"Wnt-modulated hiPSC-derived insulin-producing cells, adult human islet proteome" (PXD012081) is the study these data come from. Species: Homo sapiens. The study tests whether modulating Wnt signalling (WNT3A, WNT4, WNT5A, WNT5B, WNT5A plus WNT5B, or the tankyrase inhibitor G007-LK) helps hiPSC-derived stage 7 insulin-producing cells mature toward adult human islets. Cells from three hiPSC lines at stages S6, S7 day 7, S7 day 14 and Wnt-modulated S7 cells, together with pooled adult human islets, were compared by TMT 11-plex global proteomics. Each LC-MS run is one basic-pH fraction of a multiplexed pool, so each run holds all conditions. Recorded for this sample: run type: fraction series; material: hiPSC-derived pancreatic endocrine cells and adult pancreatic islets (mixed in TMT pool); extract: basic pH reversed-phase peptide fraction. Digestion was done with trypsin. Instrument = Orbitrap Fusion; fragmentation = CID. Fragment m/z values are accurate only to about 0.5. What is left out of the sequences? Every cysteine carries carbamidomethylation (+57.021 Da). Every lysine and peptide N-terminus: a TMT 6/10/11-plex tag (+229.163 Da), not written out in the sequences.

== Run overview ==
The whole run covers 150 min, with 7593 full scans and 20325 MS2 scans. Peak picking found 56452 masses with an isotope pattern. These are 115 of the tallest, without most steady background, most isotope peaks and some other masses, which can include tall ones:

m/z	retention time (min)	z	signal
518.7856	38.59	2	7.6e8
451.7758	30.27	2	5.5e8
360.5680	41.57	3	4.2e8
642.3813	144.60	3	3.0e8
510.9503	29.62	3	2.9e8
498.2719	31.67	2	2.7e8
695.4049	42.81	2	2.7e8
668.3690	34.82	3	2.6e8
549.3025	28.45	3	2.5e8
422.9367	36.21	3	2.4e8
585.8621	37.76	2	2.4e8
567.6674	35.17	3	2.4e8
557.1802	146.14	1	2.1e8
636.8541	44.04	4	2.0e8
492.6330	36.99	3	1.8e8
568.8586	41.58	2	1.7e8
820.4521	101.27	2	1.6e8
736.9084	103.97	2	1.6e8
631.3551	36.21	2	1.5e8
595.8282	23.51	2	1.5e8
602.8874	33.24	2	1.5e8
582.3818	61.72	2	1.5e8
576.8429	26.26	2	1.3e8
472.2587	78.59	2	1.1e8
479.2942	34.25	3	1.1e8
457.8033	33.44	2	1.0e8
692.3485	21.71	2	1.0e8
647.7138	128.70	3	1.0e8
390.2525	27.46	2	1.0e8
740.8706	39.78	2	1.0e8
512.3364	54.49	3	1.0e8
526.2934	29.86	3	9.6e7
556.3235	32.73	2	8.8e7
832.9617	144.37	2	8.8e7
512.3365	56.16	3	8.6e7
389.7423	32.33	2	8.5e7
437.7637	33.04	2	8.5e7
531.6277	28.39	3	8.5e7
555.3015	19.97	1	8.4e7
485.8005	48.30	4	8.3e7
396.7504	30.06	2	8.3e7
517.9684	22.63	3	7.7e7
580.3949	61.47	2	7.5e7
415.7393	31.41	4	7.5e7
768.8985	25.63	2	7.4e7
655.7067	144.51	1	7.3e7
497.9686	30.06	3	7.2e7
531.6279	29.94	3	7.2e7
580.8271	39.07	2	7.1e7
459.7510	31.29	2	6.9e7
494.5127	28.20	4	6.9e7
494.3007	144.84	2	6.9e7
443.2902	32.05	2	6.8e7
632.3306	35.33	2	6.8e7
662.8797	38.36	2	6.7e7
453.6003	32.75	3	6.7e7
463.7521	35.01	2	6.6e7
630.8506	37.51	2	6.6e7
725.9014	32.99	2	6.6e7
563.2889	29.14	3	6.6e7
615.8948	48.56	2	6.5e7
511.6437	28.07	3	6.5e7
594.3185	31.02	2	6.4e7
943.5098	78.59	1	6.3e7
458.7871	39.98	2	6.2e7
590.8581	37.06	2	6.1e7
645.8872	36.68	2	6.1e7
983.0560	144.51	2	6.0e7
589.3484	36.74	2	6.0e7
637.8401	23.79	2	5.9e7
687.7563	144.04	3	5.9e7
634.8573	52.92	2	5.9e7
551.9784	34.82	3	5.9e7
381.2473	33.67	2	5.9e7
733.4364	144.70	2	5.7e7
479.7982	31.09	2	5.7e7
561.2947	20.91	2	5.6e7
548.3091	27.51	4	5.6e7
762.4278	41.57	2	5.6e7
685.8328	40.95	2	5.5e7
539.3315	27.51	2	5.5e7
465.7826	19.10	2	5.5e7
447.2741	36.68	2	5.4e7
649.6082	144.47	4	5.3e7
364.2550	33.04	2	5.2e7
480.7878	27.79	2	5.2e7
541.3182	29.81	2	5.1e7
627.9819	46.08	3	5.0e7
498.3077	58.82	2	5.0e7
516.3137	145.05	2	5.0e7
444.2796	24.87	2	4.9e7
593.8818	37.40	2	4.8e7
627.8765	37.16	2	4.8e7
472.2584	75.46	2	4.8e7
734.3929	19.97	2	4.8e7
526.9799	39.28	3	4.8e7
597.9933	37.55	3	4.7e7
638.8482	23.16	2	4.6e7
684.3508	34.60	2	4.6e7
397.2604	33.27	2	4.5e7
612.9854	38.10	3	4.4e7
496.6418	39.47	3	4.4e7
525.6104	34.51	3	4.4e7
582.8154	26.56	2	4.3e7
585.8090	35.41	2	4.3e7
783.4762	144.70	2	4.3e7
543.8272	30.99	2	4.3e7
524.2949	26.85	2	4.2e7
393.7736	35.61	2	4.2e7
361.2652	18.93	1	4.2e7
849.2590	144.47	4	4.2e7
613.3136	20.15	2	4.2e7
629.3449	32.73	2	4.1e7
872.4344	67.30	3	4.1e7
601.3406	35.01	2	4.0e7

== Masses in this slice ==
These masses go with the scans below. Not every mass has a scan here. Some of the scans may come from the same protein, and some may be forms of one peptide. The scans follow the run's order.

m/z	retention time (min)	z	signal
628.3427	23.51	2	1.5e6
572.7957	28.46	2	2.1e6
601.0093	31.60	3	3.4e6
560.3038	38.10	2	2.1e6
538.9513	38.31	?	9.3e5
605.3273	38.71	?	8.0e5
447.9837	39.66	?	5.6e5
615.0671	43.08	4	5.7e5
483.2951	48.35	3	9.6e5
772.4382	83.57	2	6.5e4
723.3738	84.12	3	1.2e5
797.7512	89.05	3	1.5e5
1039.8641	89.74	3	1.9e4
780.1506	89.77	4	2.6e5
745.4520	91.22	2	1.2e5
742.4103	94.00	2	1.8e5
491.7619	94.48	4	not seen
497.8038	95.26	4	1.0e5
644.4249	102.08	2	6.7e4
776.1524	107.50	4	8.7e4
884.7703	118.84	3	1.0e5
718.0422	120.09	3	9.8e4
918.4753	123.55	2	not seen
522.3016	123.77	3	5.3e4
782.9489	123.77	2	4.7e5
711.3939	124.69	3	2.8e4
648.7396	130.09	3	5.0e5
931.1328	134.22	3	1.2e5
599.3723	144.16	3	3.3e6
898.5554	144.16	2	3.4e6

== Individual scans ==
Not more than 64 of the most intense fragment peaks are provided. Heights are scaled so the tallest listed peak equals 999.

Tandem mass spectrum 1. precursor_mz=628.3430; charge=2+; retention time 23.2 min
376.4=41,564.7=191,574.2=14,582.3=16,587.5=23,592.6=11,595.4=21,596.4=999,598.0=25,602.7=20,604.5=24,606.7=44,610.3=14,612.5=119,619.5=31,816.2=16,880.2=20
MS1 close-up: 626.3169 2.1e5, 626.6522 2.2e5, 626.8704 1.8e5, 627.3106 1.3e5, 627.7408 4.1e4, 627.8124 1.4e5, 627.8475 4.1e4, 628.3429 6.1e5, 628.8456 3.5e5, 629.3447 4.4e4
Candidate sequences:
1. AM(+15.99)GIM(+15.99)DK (uncertain)
Peak annotations:
- y1, 376.4
- precursor-H2O 2+, 619.5

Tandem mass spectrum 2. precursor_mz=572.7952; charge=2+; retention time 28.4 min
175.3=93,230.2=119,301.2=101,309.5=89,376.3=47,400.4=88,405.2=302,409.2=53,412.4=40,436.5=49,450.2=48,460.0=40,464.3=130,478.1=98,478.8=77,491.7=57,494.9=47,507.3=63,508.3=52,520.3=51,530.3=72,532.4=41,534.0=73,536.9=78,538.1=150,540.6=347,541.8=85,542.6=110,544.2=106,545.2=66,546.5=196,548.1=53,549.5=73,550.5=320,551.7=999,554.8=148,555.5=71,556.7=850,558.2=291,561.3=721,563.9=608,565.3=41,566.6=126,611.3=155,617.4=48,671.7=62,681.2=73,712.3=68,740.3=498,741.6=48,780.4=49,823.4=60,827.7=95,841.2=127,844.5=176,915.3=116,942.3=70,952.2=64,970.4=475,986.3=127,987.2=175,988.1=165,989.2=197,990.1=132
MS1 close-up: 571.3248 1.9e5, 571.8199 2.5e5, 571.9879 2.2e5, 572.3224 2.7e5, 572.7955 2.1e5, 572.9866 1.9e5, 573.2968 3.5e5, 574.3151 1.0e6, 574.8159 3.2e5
Candidate sequences:
1. AYFETER (secure)
Peak annotations:
- y1, 175.3
- y3, 405.2
- y5, 681.2
- y6, 844.5
- b1, 301.2
- b2, 464.3
- b3, 611.3
- b4, 740.3
- b6, 970.4
- b5-H2O, 823.4
- precursor-H2O 2+, 563.9

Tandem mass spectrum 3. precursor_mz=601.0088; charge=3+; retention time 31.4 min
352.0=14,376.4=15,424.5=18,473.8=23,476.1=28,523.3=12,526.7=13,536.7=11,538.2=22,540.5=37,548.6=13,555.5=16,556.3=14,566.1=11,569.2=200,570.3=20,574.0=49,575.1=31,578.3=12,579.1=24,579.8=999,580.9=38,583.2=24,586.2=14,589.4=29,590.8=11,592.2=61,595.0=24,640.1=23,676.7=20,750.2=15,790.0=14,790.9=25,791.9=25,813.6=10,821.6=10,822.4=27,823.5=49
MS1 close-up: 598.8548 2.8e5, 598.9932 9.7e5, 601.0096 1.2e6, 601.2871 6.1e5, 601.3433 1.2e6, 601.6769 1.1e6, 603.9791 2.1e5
Candidate sequences:
1. FKSEEQAM(+15.99)K (probable)
Peak annotations:
- b5 2+, 540.5
- b7 2+, 640.1

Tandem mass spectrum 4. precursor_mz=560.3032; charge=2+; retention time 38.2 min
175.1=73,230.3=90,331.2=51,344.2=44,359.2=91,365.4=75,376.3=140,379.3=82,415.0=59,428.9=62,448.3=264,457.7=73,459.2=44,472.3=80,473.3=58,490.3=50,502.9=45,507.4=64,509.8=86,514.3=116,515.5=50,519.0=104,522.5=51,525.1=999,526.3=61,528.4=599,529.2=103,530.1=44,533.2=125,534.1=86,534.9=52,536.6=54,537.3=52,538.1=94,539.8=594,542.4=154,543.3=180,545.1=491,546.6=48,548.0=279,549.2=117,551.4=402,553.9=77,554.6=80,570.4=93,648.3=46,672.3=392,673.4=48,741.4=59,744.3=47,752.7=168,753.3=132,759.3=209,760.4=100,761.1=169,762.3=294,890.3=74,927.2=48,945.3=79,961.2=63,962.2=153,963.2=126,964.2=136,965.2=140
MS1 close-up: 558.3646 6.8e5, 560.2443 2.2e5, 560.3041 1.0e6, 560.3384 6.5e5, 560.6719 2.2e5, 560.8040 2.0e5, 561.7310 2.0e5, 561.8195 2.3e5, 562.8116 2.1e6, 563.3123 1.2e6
Candidate sequences:
1. ELAESWR (secure)
Peak annotations:
- y1, 175.1
- y3, 448.3
- y5, 648.3
- y6, 761.1
- b1, 359.2
- b2, 472.3
- b3, 543.3
- b4, 672.3
- b5, 759.3
- b6, 945.3
- y2-NH3, 344.2
- y6-NH3, 744.3
- b3-H2O, 525.1
- b5-H2O, 741.4
- a1, 331.2
- precursor-H2O 2+, 551.4
- b4 M+1, 673.4
- b5 M+1, 760.4

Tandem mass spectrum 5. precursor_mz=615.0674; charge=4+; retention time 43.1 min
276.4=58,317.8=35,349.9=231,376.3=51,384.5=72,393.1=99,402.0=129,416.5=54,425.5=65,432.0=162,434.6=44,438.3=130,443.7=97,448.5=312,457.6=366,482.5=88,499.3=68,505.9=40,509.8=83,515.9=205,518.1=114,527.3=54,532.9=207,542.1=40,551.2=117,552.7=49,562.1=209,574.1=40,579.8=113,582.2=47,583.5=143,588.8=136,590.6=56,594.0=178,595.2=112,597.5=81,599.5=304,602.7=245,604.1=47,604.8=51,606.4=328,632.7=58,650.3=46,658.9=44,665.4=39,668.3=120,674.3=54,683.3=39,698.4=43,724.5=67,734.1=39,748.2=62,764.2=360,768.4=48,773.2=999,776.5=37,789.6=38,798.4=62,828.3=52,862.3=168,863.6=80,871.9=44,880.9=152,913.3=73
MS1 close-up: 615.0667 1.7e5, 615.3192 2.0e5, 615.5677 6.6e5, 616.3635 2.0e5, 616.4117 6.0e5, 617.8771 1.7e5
Candidate sequences:
1. AHLM(+15.99)SQPLAYHTPDCNK (secure)
Peak annotations:
- y3, 650.3
- y5, 862.3
- y10 2+, 724.5
- y11 2+, 773.2
- y13 2+, 880.9
- b2, 438.3
- b3, 551.2
- b4, 698.4
- b4 2+, 349.9
- b5 2+, 393.1
- b6, 913.3
- b6 2+, 457.6
- b8 2+, 562.1
- b12 2+, 798.4
- b9-H2O 2+, 588.8

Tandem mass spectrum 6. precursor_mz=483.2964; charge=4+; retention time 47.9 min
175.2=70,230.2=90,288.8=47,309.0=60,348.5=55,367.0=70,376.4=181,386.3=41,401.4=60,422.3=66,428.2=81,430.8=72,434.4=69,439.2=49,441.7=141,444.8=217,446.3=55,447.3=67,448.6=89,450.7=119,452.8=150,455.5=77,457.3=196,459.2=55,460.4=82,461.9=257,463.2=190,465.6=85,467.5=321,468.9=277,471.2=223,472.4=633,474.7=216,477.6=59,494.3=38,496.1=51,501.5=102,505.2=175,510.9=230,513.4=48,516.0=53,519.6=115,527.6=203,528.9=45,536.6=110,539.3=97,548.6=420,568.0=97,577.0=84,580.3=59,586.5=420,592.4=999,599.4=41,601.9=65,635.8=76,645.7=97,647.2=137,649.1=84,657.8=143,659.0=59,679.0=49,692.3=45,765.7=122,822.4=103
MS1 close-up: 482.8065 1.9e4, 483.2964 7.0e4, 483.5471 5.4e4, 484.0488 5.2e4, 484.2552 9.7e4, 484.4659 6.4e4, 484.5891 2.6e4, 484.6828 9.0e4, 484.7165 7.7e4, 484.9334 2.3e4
Candidate sequences:
1. TERPKPNTFIIR (probable)
Peak annotations:
- y1, 175.2
- y3, 401.4
- y7 2+, 430.8
- y9 2+, 657.8
- b2, 460.4
- b7 3+, 428.2
- b8 3+, 461.9
- b9 2+, 765.7
- b9 3+, 510.9
- b10 2+, 822.4
- b11 3+, 586.5
- b3-NH3, 599.4
- b10 3+ or y4, 548.6

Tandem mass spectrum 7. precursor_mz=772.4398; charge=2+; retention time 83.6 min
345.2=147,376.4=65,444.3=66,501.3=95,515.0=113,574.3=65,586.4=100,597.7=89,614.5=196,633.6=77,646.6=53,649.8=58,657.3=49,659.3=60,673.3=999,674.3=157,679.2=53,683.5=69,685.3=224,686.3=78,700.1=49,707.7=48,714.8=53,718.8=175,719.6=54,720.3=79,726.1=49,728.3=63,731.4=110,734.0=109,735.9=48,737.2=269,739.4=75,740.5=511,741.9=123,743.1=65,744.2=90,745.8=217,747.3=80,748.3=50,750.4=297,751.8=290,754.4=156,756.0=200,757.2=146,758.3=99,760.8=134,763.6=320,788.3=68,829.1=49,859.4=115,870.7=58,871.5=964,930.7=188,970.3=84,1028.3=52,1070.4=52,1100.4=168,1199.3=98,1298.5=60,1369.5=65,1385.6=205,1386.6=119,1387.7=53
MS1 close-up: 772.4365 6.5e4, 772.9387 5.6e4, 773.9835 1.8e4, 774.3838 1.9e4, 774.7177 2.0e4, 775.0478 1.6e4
Candidate sequences:
1. DVGLAADVGTLQR (secure)
Peak annotations:
- y5, 574.3
- y6, 673.3
- y7, 788.3
- y8, 859.4
- y11, 1100.4
- b1, 345.2
- b2, 444.3
- b3, 501.3
- b4, 614.5
- b5, 685.3
- b7, 871.5
- b8, 970.3
- b12, 1369.5
- a4, 586.4
- a5, 657.3
- precursor-H2O 2+, 763.6
- y6 M+1, 674.3
- b5 M+1, 686.3

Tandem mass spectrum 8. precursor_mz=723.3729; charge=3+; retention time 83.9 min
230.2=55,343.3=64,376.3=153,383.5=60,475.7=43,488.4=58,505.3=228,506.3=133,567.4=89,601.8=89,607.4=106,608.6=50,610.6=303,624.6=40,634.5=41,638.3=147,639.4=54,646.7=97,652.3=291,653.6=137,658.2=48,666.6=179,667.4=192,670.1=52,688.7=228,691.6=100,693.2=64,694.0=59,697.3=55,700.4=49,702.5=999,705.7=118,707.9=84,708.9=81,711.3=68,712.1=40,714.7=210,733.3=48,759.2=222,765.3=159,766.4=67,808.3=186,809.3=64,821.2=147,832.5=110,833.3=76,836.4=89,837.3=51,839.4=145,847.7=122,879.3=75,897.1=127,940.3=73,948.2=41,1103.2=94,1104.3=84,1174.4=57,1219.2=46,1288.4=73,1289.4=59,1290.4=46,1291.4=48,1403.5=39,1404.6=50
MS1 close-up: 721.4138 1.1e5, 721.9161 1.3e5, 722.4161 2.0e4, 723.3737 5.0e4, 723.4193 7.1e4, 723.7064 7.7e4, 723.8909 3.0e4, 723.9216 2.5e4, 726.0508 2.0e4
Candidate sequences:
1. NNQFNQDELALM(+15.99)EK (secure)
Peak annotations:
- y1, 376.3
- y2, 505.3
- y3, 652.3
- y4, 765.3
- y4 2+, 383.5
- y5, 836.4
- b4, 733.3
- b8 2+, 610.6
- b10, 1403.5
- b10 2+, 702.5
- b11 2+, 759.2
- b12 2+, 832.5
- b13 2+, 897.1
- y4 M+1, 766.4
- y5 M+1, 837.3

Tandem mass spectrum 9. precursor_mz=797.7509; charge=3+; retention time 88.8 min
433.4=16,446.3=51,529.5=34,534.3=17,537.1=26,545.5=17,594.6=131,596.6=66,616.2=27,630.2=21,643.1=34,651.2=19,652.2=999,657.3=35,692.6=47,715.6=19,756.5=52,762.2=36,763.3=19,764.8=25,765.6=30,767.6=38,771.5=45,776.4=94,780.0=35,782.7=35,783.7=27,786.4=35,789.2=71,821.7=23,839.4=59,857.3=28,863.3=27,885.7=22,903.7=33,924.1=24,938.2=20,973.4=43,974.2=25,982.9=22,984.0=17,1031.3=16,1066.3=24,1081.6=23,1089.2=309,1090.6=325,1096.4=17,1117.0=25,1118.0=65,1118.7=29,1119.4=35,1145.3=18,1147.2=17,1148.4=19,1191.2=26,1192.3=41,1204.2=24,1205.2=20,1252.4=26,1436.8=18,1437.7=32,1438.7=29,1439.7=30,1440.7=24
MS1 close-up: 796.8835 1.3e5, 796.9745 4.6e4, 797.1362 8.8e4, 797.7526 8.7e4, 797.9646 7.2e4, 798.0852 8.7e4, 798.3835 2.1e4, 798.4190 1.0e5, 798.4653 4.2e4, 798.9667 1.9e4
Candidate sequences:
1. TDVAVKDDPELQTWCR (secure)
Peak annotations:
- y6, 863.3
- y8, 1089.2
- y13 2+, 924.1
- b2, 446.3
- b7 2+, 594.6
- b8 2+, 652.2
- b11 2+, 821.7
- b12 2+, 885.7

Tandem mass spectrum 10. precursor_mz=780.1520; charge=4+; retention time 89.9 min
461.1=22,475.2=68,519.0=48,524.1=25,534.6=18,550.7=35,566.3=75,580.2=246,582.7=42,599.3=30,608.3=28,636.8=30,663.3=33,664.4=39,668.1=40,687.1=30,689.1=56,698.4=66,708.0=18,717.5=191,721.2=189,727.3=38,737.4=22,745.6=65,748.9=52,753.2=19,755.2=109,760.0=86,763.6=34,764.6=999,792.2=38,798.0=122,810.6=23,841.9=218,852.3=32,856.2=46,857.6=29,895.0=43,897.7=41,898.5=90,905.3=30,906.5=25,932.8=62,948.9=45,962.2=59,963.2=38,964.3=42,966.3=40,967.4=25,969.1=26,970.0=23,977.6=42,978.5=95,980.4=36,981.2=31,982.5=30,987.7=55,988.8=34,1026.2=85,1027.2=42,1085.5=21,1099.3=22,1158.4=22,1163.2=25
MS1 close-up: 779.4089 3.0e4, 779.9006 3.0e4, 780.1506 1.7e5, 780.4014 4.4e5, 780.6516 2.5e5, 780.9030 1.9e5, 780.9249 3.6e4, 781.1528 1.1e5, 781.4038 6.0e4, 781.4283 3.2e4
Candidate sequences:
1. SNCKPIPANLQLCHGIEYQNM(+15.99)R (secure)
Peak annotations:
- y5, 727.3
- y6, 856.2
- y8, 1026.2
- y18 2+, 1085.5
- b6 2+, 580.2
- b9 2+, 721.2
- b11 2+, 841.9
- b13 2+, 978.5
- b17 3+, 798.0
- y8 M+1, 1027.2

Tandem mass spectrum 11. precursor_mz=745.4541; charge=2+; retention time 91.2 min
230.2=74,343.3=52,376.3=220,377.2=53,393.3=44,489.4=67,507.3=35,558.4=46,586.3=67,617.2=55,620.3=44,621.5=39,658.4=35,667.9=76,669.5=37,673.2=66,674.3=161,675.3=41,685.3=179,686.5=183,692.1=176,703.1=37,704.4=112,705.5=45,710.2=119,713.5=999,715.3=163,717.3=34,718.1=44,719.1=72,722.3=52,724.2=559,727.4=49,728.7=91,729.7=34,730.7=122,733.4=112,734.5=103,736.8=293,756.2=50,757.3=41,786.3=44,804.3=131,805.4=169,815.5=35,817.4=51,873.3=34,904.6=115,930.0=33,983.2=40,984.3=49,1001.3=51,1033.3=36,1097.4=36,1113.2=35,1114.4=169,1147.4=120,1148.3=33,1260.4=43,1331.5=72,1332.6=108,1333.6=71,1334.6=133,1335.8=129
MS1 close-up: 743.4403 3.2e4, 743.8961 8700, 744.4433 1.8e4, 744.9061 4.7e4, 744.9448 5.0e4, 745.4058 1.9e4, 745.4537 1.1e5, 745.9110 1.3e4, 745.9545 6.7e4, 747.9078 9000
Candidate sequences:
1. INESLSQLK (secure)
Peak annotations:
- y1, 376.3
- y2, 489.4
- y4, 704.4
- y6, 904.6
- b1, 343.3
- b3, 586.3
- b4, 673.2
- b5, 786.3
- y4-H2O, 686.5
- a3, 558.4
- y1 M+1, 377.2
- y4 M+1, 705.5

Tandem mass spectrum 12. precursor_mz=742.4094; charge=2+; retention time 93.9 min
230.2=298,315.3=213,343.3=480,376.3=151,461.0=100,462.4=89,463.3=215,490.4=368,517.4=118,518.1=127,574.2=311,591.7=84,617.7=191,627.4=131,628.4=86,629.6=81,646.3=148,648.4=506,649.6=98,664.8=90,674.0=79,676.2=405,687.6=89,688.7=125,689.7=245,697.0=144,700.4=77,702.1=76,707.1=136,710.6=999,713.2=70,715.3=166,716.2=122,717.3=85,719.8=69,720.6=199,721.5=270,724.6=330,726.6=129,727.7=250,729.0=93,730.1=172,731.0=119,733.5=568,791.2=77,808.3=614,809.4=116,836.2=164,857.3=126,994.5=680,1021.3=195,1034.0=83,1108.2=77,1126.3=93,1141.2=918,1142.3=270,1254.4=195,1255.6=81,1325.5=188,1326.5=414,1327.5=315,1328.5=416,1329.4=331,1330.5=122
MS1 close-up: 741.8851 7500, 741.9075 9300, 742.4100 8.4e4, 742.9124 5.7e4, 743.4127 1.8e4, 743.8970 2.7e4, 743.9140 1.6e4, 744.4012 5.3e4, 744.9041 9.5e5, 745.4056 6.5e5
Candidate sequences:
1. IFWCGQSK (secure)
Peak annotations:
- y1, 376.3
- y2, 463.3
- y4, 648.4
- y5, 808.3
- y6, 994.5
- y7, 1141.2
- b1, 343.3
- b2, 490.4
- b3, 676.2
- b4, 836.2
- b7, 1108.2
- y5-NH3, 791.2
- a1, 315.3
- a2, 462.4
- precursor-H2O 2+, 733.5
- y5 M+1, 809.4
- y7 M+1, 1142.3

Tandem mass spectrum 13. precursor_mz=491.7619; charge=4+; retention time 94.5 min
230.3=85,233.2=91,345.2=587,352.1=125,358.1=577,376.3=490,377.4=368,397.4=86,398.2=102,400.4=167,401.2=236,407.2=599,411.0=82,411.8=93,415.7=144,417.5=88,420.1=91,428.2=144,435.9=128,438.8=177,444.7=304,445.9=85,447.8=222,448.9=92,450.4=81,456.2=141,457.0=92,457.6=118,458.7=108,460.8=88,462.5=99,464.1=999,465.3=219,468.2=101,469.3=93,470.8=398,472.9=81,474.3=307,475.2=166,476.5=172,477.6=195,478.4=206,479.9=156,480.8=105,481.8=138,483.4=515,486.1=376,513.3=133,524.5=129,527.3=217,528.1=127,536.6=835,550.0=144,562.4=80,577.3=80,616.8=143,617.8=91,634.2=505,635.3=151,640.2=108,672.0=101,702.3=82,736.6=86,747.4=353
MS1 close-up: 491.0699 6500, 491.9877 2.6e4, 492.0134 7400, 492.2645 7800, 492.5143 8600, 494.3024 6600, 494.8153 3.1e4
Candidate sequences: unknown

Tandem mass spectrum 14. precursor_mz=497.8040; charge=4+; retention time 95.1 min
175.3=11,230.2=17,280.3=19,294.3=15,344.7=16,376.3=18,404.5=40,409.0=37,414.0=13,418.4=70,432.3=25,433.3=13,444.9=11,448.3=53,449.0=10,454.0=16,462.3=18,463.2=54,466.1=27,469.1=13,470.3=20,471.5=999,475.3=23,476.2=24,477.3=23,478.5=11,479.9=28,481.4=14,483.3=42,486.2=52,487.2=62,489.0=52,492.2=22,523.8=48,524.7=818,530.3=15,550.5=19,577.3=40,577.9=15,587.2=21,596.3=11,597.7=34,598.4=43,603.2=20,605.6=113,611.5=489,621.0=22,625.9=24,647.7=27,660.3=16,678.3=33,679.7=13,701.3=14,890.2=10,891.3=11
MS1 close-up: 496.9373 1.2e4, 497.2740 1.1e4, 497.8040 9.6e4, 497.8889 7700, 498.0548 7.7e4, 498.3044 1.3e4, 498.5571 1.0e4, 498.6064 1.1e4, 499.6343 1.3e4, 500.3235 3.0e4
Candidate sequences:
1. KTFPDFVYKR (probable)
Peak annotations:
- y5 2+, 471.5
- y7 2+, 577.3
- b3 2+, 418.4
- b5 2+, 524.7
- b7 2+, 647.7
- b9 3+, 605.6

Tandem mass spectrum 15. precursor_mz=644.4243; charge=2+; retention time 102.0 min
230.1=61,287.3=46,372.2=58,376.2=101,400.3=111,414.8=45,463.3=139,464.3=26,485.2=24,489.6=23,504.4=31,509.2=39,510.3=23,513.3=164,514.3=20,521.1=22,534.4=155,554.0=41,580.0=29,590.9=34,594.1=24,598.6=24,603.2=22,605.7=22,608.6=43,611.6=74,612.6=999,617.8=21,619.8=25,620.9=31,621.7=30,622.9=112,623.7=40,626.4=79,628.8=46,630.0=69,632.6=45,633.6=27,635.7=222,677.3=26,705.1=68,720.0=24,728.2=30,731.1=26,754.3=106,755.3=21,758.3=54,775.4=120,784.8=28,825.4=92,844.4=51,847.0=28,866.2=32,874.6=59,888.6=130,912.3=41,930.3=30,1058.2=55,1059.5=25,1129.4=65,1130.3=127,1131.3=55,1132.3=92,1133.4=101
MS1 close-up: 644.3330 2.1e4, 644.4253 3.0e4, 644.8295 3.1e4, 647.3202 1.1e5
Candidate sequences:
1. GLLQLASK (secure)
Peak annotations:
- y1, 376.2
- y2, 463.3
- y3, 534.4
- y5, 775.4
- y6, 888.6
- b1, 287.3
- b2, 400.3
- b3, 513.3
- b5, 754.3
- b6, 825.4
- a2, 372.2
- a3, 485.2
- precursor-H2O 2+, 635.7
- y2 M+1, 464.3
- b3 M+1, 514.3
- b5 M+1, 755.3

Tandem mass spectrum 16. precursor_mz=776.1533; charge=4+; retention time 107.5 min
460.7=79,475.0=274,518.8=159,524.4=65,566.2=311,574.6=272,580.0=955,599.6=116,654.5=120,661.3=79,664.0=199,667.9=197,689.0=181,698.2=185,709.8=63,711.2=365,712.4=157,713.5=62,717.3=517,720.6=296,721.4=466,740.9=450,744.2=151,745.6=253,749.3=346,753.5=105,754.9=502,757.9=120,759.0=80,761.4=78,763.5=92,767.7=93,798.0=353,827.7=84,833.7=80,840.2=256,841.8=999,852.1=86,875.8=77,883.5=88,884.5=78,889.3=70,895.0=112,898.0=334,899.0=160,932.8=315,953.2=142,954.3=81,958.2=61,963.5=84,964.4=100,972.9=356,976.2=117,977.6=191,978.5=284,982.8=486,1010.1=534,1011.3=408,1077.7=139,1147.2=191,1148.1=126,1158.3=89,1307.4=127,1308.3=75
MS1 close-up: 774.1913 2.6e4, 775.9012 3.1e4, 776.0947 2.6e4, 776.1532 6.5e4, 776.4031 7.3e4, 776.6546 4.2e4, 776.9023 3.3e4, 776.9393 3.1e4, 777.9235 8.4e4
Compared with scan 10, the neutral mass is about 15.99 Da lighter. Recurring here: that scan's b6 2+, b11 2+ and b17 3+. Shifted by that mass, divided by the ion's charge: that scan's y5 to 711.2, y6 to 840.2, y8 to 1010.1, y18 2+ to 1077.7.
Candidate sequences:
1. SNCKPIPANLQLCHGIEYQNMR (secure)
Peak annotations:
- y5, 711.2
- y6, 840.2
- y7, 953.2
- y8, 1010.1
- y9, 1147.2
- y10, 1307.4
- y16 2+, 972.9
- y18 2+, 1077.7
- b6, 1158.3
- b6 2+, 580.0
- b8 2+, 664.0
- b11 2+, 841.8
- b12 2+, 898.0
- b14 3+, 698.2
- b15 3+, 717.3
- b16 3+, 754.9
- b17 3+, 798.0
- b18 3+, 852.1
- b19 3+, 895.0
- b20 3+, 932.8
- y16-H2O 2+, 963.5
- y5 M+1, 712.4
- y7 M+1, 954.3
- y8 M+1, 1011.3
- y9 M+1, 1148.1
- y10 M+1, 1308.3

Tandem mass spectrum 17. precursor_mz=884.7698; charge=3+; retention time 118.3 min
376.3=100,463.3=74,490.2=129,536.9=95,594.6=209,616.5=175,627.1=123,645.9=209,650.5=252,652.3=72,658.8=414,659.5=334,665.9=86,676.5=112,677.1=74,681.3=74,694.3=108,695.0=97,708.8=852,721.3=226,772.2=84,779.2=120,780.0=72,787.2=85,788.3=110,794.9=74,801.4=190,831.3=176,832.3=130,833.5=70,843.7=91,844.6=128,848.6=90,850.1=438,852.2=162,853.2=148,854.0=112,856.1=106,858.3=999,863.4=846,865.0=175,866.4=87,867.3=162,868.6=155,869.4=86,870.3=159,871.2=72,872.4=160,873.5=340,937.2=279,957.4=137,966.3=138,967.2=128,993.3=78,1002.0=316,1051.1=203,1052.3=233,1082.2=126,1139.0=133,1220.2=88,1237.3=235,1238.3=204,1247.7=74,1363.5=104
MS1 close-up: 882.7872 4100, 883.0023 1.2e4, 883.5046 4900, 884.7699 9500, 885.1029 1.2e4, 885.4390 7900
Candidate sequences:
1. VLM(+15.99)AQHFDEVWNSEACNK (secure)
Peak annotations:
- y2, 490.2
- y4, 721.3
- y5, 850.1
- y6, 937.2
- y7, 1051.1
- y8, 1237.3
- b5, 788.3
- b6 2+, 463.3
- b7 2+, 536.9
- b9 2+, 658.8
- b10 2+, 708.8
- b11 2+, 801.4
- b12 2+, 858.3
- b14 2+, 966.3
- b15 2+, 1002.0
- b16 2+, 1082.2
- b17 2+, 1139.0
- y8-NH3, 1220.2
- b14-H2O 2+, 957.4
- y8 M+1, 1238.3

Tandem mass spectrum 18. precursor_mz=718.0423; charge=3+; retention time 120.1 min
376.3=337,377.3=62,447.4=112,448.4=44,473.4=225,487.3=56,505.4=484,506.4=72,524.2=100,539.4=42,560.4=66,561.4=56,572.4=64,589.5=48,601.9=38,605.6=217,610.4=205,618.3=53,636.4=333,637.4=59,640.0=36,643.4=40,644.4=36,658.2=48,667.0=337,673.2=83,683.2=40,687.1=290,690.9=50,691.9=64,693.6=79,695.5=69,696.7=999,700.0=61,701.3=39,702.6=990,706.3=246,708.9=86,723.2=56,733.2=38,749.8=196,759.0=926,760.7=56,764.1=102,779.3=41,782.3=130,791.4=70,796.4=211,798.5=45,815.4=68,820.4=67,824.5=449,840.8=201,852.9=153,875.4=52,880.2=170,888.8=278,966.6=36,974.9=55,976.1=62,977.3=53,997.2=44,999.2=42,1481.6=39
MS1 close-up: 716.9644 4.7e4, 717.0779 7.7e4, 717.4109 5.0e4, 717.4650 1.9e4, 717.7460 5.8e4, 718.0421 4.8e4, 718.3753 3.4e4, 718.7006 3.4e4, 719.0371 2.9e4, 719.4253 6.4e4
Relative to scan 8, the neutral mass is about 15.99 Da lighter. The peaks in common include scan 8's b4, b8 2+, b10 2+, b11 2+, y1 and y2. Shifted by that mass, divided by the ion's charge: that scan's b12 2+ to 824.5, b13 2+ to 888.8, y3 to 636.4, y5 to 820.4.
Candidate sequences:
1. NNQFNQDELALMEK (probable)
Peak annotations:
- y1, 376.3
- y2, 505.4
- y3, 636.4
- y5, 820.4
- y8 2+, 589.5
- b4, 733.2
- b8 2+, 610.4
- b9 2+, 667.0
- b10 2+, 702.6
- b11 2+, 759.0
- b12 2+, 824.5
- b13 2+, 888.8
- y2-H2O, 487.3
- b13-H2O 2+, 880.2
- b11-H2O 2+ or y4, 749.8
- y1 M+1, 377.3
- y2 M+1, 506.4
- y3 M+1, 637.4

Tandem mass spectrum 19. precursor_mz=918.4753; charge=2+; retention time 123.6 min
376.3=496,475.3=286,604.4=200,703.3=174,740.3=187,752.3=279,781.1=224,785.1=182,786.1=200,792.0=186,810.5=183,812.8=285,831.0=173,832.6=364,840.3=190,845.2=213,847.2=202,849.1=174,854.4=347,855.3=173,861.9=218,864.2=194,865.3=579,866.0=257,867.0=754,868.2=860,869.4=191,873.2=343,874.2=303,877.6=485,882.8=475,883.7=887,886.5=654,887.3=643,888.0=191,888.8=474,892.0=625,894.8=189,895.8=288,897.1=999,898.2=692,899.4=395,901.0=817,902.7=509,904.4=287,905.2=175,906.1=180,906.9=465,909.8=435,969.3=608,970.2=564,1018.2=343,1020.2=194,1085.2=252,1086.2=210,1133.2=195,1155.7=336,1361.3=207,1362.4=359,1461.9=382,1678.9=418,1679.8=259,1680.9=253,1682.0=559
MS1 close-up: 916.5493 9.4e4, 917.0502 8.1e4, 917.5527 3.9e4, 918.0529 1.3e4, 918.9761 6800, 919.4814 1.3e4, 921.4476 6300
Candidate sequences:
1. YCAQDAFFQ(+0.98)VK (uncertain)
Peak annotations:
- y1, 376.3
- y2, 475.3
- y6, 969.3
- b4, 752.3
- b5, 867.0
- b7, 1085.2
- b9, 1361.3
- b5-H2O, 849.1
- b7 M+1, 1086.2

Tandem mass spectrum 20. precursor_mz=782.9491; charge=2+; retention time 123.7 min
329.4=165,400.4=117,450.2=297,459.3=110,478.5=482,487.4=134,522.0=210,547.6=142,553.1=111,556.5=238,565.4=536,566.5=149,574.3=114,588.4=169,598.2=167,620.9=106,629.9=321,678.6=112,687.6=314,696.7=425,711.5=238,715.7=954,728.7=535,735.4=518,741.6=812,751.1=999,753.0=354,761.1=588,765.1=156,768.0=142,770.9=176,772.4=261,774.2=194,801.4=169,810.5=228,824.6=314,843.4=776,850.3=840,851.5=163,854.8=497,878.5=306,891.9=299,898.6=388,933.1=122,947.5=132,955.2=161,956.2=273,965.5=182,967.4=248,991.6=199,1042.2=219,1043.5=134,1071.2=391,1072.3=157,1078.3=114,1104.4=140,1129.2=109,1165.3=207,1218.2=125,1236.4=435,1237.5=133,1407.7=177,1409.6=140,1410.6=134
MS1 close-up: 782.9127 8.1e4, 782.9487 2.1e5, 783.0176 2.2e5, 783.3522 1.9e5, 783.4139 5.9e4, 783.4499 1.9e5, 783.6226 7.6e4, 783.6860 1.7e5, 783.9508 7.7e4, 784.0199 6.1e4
Candidate sequences:
1. VASLDYLGTVAAR (secure)
Peak annotations:
- y6, 574.3
- y7, 687.6
- y8, 850.3
- y9, 965.5
- y12, 1236.4
- b1, 329.4
- b2, 400.4
- b3, 487.4
- b6, 878.5
- b7, 991.6
- y9-H2O, 947.5
- a3, 459.3
- precursor-H2O 2+, 774.2
- y8 M+1, 851.5
- y12 M+1, 1237.5

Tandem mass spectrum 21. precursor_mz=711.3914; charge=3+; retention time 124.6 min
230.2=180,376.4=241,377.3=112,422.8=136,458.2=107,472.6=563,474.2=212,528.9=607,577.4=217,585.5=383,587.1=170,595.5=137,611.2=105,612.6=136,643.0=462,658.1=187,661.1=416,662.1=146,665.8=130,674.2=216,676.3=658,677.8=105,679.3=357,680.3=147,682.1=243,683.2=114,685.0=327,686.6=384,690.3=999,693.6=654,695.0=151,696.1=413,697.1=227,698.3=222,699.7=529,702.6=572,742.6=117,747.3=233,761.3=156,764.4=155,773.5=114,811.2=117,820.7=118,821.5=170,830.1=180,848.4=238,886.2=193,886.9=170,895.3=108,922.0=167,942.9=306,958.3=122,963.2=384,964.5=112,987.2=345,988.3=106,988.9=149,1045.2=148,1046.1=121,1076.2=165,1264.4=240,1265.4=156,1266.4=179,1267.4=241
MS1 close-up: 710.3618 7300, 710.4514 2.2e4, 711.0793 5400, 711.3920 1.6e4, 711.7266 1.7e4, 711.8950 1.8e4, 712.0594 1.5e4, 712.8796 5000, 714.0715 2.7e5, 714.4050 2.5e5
Candidate sequences:
1. HGPPEPVLLDSSSILADR (secure)
Peak annotations:
- y4, 474.2
- y5, 587.1
- y6, 674.2
- y7, 761.3
- y8, 848.4
- y9, 963.2
- y11 2+, 595.5
- y13 2+, 693.6
- b5, 747.3
- b6 2+, 422.8
- b7 2+, 472.6
- b8 2+, 528.9
- b9 2+, 585.5
- b10 2+, 643.0
- b11 2+, 686.6
- b13 2+, 773.5
- b14 2+, 830.1
- b15 2+, 886.9
- b16 2+, 922.0
- b13-H2O 2+, 764.4

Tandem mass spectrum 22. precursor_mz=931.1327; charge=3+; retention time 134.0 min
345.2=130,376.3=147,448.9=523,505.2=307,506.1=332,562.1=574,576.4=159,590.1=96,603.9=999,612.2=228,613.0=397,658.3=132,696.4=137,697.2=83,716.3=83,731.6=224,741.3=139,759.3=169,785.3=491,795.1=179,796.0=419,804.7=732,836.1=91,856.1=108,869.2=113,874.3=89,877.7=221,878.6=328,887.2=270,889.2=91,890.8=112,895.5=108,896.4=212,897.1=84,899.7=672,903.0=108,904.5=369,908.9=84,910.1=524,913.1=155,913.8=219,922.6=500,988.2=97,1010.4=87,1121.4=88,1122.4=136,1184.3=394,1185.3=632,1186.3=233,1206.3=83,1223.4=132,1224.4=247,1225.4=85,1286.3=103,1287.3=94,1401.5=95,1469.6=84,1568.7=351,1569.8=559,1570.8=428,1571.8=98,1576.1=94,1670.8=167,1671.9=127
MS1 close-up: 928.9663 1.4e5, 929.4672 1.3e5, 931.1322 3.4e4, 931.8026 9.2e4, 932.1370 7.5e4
Candidate sequences:
1. DPSETHILTPASEPVFYQVM(+15.99)ER (secure)
Peak annotations:
- y9, 1184.3
- y13, 1568.7
- y13 2+, 785.3
- y21 2+, 1224.4
- b1, 345.2
- b4, 658.3
- b5, 759.3
- b6, 896.4
- b6 2+, 448.9
- b7 2+, 505.2
- b8 2+, 562.1
- b9 2+, 612.2
- b11 2+, 696.4
- b13 2+, 804.7
- b18 2+, 1121.4
- b5-H2O, 741.3

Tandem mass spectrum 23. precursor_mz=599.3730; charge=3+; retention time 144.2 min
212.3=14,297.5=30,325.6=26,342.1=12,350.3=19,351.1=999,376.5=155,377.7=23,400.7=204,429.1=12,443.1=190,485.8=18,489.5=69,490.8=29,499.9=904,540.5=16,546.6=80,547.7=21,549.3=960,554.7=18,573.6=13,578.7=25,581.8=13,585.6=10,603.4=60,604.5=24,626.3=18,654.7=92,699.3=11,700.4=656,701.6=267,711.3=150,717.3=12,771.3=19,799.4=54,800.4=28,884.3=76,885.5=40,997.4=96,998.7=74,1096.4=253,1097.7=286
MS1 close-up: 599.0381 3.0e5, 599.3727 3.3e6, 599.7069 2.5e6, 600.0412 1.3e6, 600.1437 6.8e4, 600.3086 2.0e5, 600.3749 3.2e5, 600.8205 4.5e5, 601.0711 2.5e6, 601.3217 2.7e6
Candidate sequences:
1. QIGENLIVPGGIK (secure)
Peak annotations:
- y1, 376.5
- y2, 489.5
- y3, 546.6
- y4, 603.4
- y5, 700.4
- y5 2+, 351.1
- y6, 799.4
- y6 2+, 400.7
- b6, 884.3
- b7, 997.4
- b8, 1096.4
- b8 2+, 549.3
- b6 2+ or a2, 443.1
- b11 2+ or y11-H2O 2+, 654.7
- b12 2+ or y12-H2O 2+, 711.3
- y1 M+1, 377.7
- y3 M+1, 547.7
- y4 M+1, 604.5
- y5 M+1, 701.6
- y6 M+1, 800.4

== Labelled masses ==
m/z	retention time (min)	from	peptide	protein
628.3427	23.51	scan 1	AM(+15.99)GIM(+15.99)DK (uncertain)	NIPBL, if the peptide is right
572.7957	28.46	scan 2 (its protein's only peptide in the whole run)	AYFETER	GSPT2 (rests on one peptide)
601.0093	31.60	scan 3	FKSEEQAM(+15.99)K	RBM12B
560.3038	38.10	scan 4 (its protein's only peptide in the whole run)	ELAESWR	SYNE3 (rests on one peptide)
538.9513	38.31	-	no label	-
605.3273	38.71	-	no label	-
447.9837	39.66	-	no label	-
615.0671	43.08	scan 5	AHLM(+15.99)SQPLAYHTPDCNK	BHMT
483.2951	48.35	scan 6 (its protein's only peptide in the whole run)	TERPKPNTFIIR	AKT3 (rests on one peptide)
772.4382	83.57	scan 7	DVGLAADVGTLQR	ECH1
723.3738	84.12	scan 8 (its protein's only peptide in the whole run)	NNQFNQDELALM(+15.99)EK	TNFAIP8 (rests on one peptide)
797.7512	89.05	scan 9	TDVAVKDDPELQTWCR	ALOX15
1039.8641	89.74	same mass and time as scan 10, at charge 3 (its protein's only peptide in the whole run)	SNCKPIPANLQLCHGIEYQNM(+15.99)R	SFRP2 (rests on one peptide)
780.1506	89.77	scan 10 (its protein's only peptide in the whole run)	SNCKPIPANLQLCHGIEYQNM(+15.99)R	SFRP2 (rests on one peptide)
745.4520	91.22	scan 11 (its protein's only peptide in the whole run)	INESLSQLK	HES1 (rests on one peptide)
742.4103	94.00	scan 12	IFWCGQSK	ALOX15
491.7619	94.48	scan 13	no label	-
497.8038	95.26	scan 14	KTFPDFVYKR	DPYSL4
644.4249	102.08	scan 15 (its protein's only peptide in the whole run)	GLLQLASK	NIPAL1 (rests on one peptide)
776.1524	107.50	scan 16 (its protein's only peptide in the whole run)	SNCKPIPANLQLCHGIEYQNMR	SFRP2 (rests on one peptide)
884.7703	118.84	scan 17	VLM(+15.99)AQHFDEVWNSEACNK	RECQL
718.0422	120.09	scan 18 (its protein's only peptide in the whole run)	NNQFNQDELALMEK	TNFAIP8 (rests on one peptide)
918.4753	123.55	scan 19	YCAQDAFFQ(+0.98)VK (uncertain)	ECH1, if the peptide is right
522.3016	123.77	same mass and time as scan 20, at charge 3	VASLDYLGTVAAR	NIPBL
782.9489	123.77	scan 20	VASLDYLGTVAAR	NIPBL
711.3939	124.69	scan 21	HGPPEPVLLDSSSILADR	SEC23B
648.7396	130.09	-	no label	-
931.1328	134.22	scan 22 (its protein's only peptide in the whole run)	DPSETHILTPASEPVFYQVM(+15.99)ER	ARSL (rests on one peptide)
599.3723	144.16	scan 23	QIGENLIVPGGIK	DPYSL4
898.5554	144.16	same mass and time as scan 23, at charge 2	QIGENLIVPGGIK	DPYSL4

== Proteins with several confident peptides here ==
- Scans 9 and 12: 2 peptides of Polyunsaturated fatty acid lipoxygenase ALOX15 (ALOX15, P16050). These scans cover residues 206-213 and 485-500 of its 662 residues.
- Scans 14 and 23: 2 peptides of Dihydropyrimidinase-related protein 4 (DPYSL4, O14531). These scans cover residues 44-56 and 472-481 of its 572 residues.